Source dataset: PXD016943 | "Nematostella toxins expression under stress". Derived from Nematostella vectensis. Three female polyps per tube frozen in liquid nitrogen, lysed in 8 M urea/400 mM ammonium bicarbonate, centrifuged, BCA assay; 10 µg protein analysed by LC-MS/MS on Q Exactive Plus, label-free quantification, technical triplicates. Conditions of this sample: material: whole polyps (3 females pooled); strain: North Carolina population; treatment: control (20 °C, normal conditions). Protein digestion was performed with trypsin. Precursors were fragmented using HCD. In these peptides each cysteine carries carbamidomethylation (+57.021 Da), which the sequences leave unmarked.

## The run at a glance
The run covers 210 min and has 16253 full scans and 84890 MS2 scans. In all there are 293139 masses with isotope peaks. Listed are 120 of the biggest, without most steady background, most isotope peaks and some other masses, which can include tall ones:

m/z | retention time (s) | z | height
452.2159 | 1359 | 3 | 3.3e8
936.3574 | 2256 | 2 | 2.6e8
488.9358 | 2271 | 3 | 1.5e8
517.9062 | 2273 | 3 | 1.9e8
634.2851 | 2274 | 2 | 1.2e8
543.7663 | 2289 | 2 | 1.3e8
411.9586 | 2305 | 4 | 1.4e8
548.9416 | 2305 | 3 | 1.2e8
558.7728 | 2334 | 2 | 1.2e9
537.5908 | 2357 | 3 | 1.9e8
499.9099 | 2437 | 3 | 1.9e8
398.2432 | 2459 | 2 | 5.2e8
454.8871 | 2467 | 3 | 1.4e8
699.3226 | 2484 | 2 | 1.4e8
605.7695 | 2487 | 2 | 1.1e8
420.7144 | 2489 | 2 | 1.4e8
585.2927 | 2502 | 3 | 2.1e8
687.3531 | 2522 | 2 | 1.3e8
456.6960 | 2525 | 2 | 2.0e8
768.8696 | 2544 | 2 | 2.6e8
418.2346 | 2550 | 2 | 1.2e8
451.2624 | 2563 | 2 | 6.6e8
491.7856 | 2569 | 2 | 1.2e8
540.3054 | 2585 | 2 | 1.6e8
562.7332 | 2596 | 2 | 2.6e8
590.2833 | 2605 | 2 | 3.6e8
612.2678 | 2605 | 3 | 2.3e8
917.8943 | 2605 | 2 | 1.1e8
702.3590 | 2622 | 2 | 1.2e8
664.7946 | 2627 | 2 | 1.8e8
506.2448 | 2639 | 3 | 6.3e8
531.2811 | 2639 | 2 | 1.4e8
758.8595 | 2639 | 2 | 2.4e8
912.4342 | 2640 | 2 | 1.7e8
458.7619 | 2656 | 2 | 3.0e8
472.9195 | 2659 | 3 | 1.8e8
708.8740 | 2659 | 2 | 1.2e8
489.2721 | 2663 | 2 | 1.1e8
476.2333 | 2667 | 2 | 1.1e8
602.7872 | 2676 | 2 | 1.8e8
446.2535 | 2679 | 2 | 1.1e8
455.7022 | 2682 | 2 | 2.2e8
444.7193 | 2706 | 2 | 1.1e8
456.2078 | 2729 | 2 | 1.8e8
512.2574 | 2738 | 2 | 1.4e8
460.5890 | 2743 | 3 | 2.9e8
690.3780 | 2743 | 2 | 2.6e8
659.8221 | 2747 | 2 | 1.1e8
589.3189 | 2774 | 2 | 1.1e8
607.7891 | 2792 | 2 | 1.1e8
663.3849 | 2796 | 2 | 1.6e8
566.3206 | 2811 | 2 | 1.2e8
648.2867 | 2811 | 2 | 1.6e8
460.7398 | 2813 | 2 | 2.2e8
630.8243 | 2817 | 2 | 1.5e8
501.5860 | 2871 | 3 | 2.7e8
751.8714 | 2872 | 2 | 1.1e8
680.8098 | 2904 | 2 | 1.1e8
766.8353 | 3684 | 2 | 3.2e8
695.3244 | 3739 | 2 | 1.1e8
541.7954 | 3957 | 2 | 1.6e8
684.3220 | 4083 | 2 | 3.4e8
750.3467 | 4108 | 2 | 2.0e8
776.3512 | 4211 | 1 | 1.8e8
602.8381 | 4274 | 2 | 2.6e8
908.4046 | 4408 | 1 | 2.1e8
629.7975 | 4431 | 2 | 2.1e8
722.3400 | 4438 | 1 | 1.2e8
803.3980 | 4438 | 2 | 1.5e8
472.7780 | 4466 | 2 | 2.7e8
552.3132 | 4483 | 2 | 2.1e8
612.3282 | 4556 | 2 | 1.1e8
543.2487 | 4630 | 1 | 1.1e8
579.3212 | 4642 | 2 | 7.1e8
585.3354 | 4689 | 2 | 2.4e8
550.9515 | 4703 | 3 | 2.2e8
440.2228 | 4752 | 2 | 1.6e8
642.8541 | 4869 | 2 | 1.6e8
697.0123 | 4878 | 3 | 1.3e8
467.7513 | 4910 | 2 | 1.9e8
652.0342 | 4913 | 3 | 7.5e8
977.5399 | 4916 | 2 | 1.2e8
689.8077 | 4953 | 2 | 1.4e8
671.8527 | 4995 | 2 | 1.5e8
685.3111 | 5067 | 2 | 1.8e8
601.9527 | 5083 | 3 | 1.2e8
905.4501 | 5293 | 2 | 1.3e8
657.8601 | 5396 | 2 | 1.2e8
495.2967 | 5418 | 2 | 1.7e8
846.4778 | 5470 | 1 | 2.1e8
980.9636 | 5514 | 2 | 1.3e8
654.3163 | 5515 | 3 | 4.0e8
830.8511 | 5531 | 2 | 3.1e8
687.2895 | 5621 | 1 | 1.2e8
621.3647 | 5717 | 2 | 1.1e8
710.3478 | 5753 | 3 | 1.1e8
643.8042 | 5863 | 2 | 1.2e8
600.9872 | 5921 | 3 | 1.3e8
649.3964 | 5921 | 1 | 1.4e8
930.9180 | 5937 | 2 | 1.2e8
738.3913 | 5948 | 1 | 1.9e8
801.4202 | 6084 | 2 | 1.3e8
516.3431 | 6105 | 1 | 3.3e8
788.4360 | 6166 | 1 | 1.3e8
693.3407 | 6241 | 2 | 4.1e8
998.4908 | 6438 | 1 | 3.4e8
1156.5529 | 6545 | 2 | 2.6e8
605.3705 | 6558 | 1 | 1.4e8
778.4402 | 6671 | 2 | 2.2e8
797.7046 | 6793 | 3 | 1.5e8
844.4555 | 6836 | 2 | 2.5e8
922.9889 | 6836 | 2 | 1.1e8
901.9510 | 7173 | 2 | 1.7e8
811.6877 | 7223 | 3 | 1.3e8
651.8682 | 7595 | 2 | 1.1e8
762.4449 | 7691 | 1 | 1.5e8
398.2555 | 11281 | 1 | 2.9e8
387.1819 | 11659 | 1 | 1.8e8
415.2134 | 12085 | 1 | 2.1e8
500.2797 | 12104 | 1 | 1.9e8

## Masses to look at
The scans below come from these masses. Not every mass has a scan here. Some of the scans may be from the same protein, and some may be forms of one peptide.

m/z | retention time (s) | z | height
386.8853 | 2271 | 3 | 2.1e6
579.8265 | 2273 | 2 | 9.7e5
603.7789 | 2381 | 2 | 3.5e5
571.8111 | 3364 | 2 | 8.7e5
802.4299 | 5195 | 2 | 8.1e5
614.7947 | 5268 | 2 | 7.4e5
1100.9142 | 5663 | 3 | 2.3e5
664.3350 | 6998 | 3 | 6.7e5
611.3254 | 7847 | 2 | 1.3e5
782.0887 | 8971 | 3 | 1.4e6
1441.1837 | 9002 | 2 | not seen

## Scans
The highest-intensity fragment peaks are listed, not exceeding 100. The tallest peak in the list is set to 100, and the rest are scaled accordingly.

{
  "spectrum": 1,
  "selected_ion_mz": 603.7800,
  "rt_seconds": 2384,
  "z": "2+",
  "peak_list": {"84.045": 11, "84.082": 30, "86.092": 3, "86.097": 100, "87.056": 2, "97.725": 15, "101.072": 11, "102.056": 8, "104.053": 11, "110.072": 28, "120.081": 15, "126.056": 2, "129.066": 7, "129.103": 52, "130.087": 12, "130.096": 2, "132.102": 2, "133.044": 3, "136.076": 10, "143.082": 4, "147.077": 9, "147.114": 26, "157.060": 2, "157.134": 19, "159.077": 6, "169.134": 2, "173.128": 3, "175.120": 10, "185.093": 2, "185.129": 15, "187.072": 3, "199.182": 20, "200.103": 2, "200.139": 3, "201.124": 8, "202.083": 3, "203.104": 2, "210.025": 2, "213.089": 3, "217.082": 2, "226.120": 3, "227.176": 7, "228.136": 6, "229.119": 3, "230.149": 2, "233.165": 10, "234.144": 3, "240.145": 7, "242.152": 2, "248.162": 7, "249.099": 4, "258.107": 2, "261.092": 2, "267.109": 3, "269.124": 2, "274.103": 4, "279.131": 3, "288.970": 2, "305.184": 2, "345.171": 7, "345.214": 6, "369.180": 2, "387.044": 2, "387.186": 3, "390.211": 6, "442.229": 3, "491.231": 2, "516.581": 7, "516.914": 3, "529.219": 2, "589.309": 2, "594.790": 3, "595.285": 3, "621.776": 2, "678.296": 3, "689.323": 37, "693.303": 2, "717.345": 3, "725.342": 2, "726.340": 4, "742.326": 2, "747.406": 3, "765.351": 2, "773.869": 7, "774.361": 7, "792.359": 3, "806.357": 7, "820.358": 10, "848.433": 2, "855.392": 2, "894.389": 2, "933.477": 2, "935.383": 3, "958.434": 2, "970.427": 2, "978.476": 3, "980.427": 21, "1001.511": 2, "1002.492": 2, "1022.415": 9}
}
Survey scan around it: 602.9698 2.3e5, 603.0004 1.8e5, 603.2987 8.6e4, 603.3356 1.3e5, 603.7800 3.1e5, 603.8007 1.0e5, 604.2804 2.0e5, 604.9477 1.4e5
Peak assignments: {"y1": 175.120, "y3": 390.211, "y6": 689.323, "y6(2+)": 345.171, "y7": 820.358, "y8": 935.383, "y9": 1022.415, "b2": 185.129, "b4": 387.186, "b4-H2O": 369.180, "a2": 157.134, "internal-ASD": 274.103, "immonium Q-NH3": 84.045, "immonium L/I": 86.097, "immonium Q": 101.072, "immonium M": 104.053}
Candidate: LASDMPSDSQR
How sure: 99%
From: Phosphotriesterase-related protein (v1g177083, A7RFA1)

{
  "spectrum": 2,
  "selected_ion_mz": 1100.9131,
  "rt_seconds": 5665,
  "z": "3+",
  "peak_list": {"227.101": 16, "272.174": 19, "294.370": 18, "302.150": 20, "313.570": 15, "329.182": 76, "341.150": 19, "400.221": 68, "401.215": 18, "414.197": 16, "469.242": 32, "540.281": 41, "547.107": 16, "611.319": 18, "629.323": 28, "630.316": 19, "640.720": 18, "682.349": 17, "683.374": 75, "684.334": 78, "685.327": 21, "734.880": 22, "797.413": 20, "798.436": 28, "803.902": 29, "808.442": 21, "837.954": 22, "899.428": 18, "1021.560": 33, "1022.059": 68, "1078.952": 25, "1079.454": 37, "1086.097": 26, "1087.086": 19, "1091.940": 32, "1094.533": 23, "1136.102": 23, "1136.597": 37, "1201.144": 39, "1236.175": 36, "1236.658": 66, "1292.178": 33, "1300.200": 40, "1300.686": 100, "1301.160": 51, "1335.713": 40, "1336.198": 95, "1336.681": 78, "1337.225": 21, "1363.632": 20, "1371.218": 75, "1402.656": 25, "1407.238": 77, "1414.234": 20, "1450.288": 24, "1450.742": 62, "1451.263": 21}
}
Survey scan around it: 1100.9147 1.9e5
Peak assignments: {"y13(2+)": 734.880, "y18(2+)": 1021.560, "y21(2+)": 1136.102, "y24(2+)": 1300.200, "y25(2+)": 1335.713, "y26(2+)": 1371.218, "b3": 329.182, "b4": 400.221, "b7": 629.323, "b5-H2O": 469.242, "b6-H2O": 540.281, "b7-H2O": 611.319, "b8-H2O": 682.349, "b16-NH3": 1450.742, "y18(2+) M+1": 1022.059, "y21(2+) M+1": 1136.597}
Candidate: SLQASAAAQAETGAPLIIHPGRDESAPEEIIR picked at isotope +2
How sure: 45%
Alternative assignments: SLQASAAAQ(deam)AETGAPLIIHPGRDESAPEEIIR picked at isotope +1 (confidence 45%)
The 1 Da shift has two readings: isotope or deamidation.
From: Phosphotriesterase-related protein (v1g177083, A7RFA1)

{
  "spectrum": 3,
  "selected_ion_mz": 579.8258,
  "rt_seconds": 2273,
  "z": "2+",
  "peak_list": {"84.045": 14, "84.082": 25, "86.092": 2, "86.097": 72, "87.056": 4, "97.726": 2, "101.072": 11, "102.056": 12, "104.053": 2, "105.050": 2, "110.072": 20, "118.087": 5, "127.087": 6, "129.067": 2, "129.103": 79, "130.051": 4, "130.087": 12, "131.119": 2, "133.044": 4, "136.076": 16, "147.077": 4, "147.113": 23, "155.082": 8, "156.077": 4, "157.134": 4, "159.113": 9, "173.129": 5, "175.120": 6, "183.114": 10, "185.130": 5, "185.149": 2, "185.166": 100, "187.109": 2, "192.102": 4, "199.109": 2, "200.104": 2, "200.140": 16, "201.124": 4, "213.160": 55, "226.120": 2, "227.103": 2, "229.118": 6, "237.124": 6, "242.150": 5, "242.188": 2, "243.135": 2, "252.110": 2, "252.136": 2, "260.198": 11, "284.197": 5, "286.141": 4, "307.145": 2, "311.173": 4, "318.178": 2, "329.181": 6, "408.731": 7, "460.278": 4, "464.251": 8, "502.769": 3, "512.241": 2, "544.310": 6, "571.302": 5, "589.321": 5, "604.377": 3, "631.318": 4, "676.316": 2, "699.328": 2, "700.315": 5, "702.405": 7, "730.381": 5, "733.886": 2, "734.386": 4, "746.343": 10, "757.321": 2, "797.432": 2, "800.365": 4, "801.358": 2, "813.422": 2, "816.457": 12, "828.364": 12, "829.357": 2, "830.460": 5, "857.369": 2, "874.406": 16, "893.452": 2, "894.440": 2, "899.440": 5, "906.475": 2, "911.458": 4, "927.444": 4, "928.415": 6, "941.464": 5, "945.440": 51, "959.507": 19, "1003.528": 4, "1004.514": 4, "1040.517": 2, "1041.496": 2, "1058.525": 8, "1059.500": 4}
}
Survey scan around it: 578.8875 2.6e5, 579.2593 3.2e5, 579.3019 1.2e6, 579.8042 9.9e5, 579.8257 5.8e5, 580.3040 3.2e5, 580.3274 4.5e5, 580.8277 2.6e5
Peak assignments: {"y1": 147.113, "y2": 260.198, "y4": 460.278, "y5": 589.321, "y6": 702.405, "y7": 830.460, "y8": 959.507, "y9(2+)": 544.310, "b2": 200.140, "b3": 329.181, "y1-H2O": 129.103, "y1-NH3": 130.087, "y2-H2O": 242.188, "b2-NH3": 183.114, "b3-H2O": 311.173, "immonium E-H2O": 84.045, "immonium K-NH3": 84.082, "immonium L/I": 86.097, "immonium Q": 101.072, "immonium E": 102.056}
Candidate: AKEQIEAEIK
How sure: 99%
From: Prefoldin subunit 4 (NEMVEDRAFT_v1g174565, A7SUS0)

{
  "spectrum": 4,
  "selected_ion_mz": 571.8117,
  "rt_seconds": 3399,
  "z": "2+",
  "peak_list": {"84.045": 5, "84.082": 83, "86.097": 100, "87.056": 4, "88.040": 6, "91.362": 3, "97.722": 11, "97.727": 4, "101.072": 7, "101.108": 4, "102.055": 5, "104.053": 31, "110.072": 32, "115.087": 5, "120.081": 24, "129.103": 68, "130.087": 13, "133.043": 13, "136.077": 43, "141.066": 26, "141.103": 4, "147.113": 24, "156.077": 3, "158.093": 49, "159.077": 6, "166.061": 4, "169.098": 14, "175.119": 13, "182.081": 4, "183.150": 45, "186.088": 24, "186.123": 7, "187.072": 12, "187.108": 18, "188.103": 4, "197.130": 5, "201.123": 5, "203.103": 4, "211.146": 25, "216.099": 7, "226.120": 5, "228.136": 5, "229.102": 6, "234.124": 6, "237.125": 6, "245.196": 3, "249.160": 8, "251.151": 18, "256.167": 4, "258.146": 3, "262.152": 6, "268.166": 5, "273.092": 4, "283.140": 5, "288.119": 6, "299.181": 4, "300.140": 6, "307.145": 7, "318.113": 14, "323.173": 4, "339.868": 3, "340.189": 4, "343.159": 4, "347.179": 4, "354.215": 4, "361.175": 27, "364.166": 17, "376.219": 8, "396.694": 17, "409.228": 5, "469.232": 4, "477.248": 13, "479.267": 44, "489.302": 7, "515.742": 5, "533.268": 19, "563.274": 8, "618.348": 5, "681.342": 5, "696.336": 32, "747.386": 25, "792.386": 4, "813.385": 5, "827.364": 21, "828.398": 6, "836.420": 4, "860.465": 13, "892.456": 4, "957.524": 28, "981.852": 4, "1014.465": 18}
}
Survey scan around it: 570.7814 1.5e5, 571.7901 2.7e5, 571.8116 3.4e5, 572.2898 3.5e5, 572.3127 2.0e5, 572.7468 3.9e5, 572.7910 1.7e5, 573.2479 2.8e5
Peak assignments: {"y1": 147.113, "y3": 376.219, "y4": 489.302, "y5": 618.348, "y6": 747.386, "y7": 860.465, "y8": 957.524, "y8(2+)": 479.267, "b2": 186.088, "b3": 283.140, "y1-H2O": 129.103, "y1-NH3": 130.087, "y2-NH3": 258.146, "a1": 87.056, "a2": 158.093, "internal-PIE": 340.189, "internal-PIEE": 469.232, "immonium E-H2O": 84.045, "immonium K-NH3": 84.082, "immonium L/I": 86.097, "immonium Q": 101.072, "immonium K": 101.108, "immonium E": 102.055}
Candidate: NAPIEELTQK
How sure: 99%
From: Phosphotriesterase-related protein (v1g177083, A7RFA1)

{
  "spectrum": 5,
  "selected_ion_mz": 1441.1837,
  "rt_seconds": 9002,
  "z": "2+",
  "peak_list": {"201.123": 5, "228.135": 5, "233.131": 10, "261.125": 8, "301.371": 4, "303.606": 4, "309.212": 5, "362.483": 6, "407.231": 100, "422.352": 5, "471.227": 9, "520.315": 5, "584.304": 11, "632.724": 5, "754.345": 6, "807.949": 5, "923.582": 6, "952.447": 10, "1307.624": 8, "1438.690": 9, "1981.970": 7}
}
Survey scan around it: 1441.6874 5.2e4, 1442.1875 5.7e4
Peak assignments: {"y3": 407.231, "y4": 520.315, "y11": 1307.624, "y12": 1438.690, "y17": 1981.970, "b4": 471.227, "b5": 584.304, "a2": 201.123, "internal-NL": 228.135, "internal-PY-CO": 233.131, "internal-PY": 261.125}
Candidate: DLQNLEDASDDLLMVDDESELIPYK picked at isotope +1
How sure: 90%
From: Prefoldin subunit 4 (NEMVEDRAFT_v1g174565, A7SUS0)

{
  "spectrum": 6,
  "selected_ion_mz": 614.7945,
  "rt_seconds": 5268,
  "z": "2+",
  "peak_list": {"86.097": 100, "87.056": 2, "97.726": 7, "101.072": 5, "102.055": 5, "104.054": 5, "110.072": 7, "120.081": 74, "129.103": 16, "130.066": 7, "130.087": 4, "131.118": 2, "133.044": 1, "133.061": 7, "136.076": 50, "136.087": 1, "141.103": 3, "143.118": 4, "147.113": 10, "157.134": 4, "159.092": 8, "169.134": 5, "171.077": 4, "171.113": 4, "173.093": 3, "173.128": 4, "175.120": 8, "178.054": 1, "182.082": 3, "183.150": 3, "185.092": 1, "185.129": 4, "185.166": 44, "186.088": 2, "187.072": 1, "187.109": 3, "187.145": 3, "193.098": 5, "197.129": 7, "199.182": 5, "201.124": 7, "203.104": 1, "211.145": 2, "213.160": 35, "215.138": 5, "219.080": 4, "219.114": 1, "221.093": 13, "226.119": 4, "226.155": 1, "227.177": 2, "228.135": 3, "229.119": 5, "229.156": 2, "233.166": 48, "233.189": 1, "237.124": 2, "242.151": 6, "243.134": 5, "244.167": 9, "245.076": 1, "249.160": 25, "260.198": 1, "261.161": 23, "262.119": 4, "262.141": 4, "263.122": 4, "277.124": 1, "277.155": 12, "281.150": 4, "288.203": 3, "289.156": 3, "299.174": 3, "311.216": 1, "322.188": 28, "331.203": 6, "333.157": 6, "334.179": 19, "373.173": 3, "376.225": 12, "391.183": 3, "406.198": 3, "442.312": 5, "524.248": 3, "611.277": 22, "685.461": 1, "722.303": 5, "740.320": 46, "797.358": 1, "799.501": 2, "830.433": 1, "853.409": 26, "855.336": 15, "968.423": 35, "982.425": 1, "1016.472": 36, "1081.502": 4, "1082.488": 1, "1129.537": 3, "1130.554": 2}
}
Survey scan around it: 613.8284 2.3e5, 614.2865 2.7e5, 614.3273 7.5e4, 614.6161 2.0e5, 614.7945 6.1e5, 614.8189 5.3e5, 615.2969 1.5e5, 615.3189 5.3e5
Peak assignments: {"y1": 147.113, "y2": 262.141, "y3": 391.183, "y5": 611.277, "y6": 740.320, "y7": 855.336, "y8": 968.423, "y9": 1081.502, "b2": 261.161, "b9": 1082.488, "y1-H2O": 129.103, "y1-NH3": 130.087, "y3-H2O": 373.173, "y6-H2O": 722.303, "a2": 233.166, "internal-EG": 187.072, "internal-GY-CO": 193.098, "internal-LL-CO": 199.182, "internal-LD-CO": 201.124, "internal-GY": 221.093, "internal-LL": 227.177, "internal-LD": 229.119, "internal-DE": 245.076, "immonium L/I": 86.097, "immonium E": 102.055, "immonium F": 120.081, "immonium Y": 136.076}
Candidate: FLLDEGYEDK
How sure: 99%
From: Phosphotriesterase-related protein (v1g177083, A7RFA1)

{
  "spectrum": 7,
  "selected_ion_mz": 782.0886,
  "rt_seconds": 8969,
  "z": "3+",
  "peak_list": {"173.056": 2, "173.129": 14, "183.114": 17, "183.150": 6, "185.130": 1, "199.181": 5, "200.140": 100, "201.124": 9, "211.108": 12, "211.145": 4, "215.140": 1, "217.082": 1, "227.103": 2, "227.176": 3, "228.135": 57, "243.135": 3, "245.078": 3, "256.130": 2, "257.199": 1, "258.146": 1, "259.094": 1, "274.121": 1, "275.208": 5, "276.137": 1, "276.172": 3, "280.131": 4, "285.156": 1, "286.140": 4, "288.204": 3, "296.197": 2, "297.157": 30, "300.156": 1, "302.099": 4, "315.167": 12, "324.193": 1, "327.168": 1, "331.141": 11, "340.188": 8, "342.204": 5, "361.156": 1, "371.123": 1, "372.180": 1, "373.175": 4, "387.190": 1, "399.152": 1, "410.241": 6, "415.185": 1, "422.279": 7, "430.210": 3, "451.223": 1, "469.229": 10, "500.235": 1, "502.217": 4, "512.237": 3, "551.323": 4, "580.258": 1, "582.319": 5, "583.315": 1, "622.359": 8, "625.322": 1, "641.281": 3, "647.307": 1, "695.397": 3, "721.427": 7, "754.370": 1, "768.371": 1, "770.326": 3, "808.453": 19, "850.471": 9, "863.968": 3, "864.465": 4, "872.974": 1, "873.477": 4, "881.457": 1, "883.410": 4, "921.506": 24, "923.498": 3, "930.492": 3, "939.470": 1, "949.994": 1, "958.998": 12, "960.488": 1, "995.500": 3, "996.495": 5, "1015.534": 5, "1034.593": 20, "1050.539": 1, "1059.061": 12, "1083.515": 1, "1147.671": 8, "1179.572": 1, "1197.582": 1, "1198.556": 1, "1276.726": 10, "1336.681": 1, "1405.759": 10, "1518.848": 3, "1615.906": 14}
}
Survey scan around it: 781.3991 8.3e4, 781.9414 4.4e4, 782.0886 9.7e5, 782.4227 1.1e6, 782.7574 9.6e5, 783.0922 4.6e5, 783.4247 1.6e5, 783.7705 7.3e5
Peak assignments: {"y2": 275.208, "y3": 422.279, "y4": 551.323, "y5": 622.359, "y6": 721.427, "y7": 850.471, "y8": 921.506, "y9": 1034.593, "y10": 1147.671, "y11": 1276.726, "y12": 1405.759, "y13": 1518.848, "y14": 1615.906, "y14(2+)": 808.453, "y15(2+)": 872.974, "y16(2+)": 930.492, "y17(2+)": 958.998, "y18(2+)": 1015.534, "y19(2+)": 1059.061, "b2": 228.135, "b3": 315.167, "b9": 939.470, "b11": 1197.582, "y2-H2O": 257.199, "y15-H2O(2+)": 863.968, "y15-NH3(2+)": 864.465, "y17-H2O(2+)": 949.994, "y19-NH3(2+)": 1050.539, "b2-NH3": 211.108, "b3-H2O": 297.157, "b4-H2O": 410.241, "b11-H2O": 1179.572, "a2": 200.140, "internal-GD": 173.056, "internal-LS-CO": 173.129, "internal-LS-H2O": 183.114, "internal-PL-CO": 183.150, "internal-IA": 185.130, "internal-II-CO": 199.181, "internal-LS": 201.124, "internal-PL": 211.145, "internal-LE-CO": 215.140, "internal-DE-CO": 217.082, "internal-EP": 227.103, "internal-II": 227.176, "internal-LE": 243.135, "internal-DE": 245.078, "internal-SLG": 258.146, "internal-EE": 259.094, "internal-FK": 276.172, "internal-LGD": 286.140, "internal-AEV": 300.156, "internal-GDE": 302.099, "internal-EPL": 340.188, "internal-LEE": 372.180, "internal-SLGD": 373.175, "internal-GDEP": 399.152, "internal-LGDE": 415.185, "internal-EPLE": 469.229, "internal-PLEEI": 582.319, "internal-PLEEII": 695.397}
Candidate: NLSLGDEPLEEIIAEVAEFKK
How sure: 99%
From: Phosphotriesterase-related protein (v1g177083, A7RFA1)

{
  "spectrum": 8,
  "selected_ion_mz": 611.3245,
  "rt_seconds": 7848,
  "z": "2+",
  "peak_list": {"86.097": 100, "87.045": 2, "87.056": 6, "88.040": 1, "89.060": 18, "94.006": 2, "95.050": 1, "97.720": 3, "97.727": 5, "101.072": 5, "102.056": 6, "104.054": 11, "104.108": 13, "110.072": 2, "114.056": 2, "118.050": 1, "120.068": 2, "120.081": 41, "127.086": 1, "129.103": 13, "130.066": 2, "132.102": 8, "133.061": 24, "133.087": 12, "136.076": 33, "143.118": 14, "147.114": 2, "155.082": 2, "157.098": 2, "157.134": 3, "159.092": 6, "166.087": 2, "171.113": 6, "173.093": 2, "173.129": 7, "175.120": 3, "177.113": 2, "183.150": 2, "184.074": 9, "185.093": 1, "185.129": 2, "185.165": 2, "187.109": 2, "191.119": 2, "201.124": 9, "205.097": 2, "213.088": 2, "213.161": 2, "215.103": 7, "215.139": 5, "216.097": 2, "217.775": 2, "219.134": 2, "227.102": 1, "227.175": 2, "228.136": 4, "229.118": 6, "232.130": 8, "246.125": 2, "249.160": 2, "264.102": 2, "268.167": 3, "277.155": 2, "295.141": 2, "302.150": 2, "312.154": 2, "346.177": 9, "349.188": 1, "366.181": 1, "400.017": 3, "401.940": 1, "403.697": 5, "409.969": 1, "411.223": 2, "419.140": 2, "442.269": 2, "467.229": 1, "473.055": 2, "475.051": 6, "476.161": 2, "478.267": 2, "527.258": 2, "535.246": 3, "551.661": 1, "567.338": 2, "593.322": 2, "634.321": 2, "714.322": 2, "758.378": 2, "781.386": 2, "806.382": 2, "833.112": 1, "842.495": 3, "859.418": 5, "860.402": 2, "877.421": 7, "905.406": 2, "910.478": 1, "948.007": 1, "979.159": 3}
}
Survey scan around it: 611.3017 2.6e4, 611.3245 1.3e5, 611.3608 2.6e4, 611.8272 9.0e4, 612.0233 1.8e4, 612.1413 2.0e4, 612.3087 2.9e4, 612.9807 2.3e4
Peak assignments: none made
Candidate: unidentified

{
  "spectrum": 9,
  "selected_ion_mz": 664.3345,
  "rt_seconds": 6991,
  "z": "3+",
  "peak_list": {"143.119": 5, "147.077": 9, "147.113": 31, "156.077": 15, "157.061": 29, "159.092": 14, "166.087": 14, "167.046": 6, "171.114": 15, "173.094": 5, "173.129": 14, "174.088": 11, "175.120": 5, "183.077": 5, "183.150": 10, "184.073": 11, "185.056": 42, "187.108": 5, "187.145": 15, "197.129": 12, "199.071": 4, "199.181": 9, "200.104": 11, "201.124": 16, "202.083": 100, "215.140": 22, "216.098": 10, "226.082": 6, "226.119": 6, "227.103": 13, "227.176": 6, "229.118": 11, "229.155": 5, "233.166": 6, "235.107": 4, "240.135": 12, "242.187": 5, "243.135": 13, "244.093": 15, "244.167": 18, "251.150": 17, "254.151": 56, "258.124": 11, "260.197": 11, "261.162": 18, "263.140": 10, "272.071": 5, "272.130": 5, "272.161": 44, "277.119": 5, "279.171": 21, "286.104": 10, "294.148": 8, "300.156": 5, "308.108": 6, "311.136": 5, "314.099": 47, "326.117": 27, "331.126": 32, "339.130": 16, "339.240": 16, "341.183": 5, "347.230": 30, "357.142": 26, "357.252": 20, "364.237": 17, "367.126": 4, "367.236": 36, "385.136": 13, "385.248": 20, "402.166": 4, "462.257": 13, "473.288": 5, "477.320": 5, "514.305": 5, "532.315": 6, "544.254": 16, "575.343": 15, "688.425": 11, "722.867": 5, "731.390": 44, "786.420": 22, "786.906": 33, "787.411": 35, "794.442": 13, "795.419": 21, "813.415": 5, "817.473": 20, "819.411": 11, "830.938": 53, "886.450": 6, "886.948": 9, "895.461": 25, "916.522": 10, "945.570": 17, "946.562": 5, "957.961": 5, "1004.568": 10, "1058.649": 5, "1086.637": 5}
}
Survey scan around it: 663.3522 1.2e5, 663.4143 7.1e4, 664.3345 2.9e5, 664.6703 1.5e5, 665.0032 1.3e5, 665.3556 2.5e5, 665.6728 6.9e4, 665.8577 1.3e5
Peak assignments: {"y1": 147.113, "y2": 260.197, "y3": 347.230, "y4": 462.257, "y5": 575.343, "y6": 688.425, "y7": 817.473, "y8": 945.570, "y8(2+)": 473.288, "y9": 1058.649, "y12(2+)": 731.390, "y13(2+)": 795.419, "y14(2+)": 830.938, "y15(2+)": 895.461, "b2": 202.083, "b3": 331.126, "b4": 402.166, "y2-H2O": 242.187, "y5-H2O(2+)": 279.171, "y12-NH3(2+)": 722.867, "y13-H2O(2+)": 786.420, "y13-NH3(2+)": 786.906, "y15-H2O(2+)": 886.450, "y15-NH3(2+)": 886.948, "b2-H2O": 184.073, "b2-NH3": 185.056, "b3-NH3": 314.099, "b4-NH3": 385.136, "a2": 174.088, "internal-SL-CO": 173.129, "internal-LL-CO": 199.181, "internal-AQ": 200.104, "internal-SL": 201.124, "internal-EI-CO": 215.140, "internal-NE-CO": 216.098, "internal-NE-H2O": 226.082, "internal-LL": 227.176, "internal-LD": 229.118, "internal-EI": 243.135, "internal-NE": 244.093, "y13-NH3(2+) M+1": 787.411}
Candidate: SNEAQCNEIKELLDSLK
How sure: 99%
From: Prefoldin subunit 4 (NEMVEDRAFT_v1g174565, A7SUS0)

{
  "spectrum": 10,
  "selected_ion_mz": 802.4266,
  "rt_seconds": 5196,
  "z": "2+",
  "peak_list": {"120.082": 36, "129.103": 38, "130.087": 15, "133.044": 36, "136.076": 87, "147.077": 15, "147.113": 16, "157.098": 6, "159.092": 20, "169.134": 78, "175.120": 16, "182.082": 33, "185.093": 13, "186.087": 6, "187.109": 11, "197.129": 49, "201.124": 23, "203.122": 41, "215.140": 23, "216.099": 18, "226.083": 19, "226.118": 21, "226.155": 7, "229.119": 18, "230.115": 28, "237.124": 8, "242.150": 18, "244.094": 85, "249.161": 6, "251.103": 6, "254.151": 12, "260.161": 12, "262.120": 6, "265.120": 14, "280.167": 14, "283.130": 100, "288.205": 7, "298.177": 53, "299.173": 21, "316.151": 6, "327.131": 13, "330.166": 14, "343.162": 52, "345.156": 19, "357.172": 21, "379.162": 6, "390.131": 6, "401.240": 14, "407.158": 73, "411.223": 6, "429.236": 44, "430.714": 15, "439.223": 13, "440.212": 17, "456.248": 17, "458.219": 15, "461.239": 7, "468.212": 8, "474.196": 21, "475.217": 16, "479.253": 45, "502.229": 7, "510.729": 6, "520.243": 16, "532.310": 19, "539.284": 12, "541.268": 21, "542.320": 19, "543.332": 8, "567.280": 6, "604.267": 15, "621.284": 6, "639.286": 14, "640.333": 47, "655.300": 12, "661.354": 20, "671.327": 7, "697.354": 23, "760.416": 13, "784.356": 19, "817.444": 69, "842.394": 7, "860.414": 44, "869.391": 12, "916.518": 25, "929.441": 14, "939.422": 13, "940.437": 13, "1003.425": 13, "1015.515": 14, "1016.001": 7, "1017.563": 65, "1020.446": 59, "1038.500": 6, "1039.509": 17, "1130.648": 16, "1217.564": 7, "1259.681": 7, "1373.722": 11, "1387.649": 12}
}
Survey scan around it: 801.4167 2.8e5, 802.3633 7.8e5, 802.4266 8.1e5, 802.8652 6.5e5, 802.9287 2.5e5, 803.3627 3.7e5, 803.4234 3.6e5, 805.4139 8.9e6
Peak assignments: {"y1": 147.113, "y5": 532.310, "y6": 661.354, "y7": 760.416, "y8": 817.444, "y9": 916.518, "y10": 1017.563, "y11": 1130.648, "y12": 1259.681, "y13": 1373.722, "b3": 345.156, "b4": 474.196, "y1-H2O": 129.103, "y1-NH3": 130.087, "a2": 203.122}
Candidate: MVNELTVGVEGTNIK
How sure: 99%
From: Phosphotriesterase-related protein (v1g177083, A7RFA1)

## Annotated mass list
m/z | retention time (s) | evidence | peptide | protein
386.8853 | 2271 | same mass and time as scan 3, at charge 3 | AKEQIEAEIK | Prefoldin subunit 4 (A7SUS0)
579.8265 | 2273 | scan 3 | AKEQIEAEIK | Prefoldin subunit 4 (A7SUS0)
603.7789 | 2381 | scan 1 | LASDMPSDSQR | v1g177083
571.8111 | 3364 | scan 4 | NAPIEELTQK | v1g177083
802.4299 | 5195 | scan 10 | MVNELTVGVEGTNIK | v1g177083
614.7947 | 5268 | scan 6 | FLLDEGYEDK | v1g177083
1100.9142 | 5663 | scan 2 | SLQASAAAQAETGAPLIIHPGRDESAPEEIIR picked at isotope +2 (uncertain) | v1g177083
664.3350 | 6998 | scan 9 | SNEAQCNEIKELLDSLK | Prefoldin subunit 4 (A7SUS0)
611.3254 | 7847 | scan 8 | no label | -
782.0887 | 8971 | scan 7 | NLSLGDEPLEEIIAEVAEFKK | v1g177083
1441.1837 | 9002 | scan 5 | DLQNLEDASDDLLMVDDESELIPYK picked at isotope +1 | Prefoldin subunit 4 (A7SUS0)

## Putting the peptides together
- Scans 1, 2, 4, 6, 7 and 10: 6 peptides of Phosphotriesterase-related protein (v1g177083, A7RFA1). These scans cover residues 70-90, 140-164, 184-215, 268-278 and 284-293 of its 350 residues.
- Scans 3, 5 and 9: 3 peptides of Prefoldin subunit 4 (NEMVEDRAFT_v1g174565, A7SUS0). These scans cover residues 48-72 and 92-118 of its 136 residues.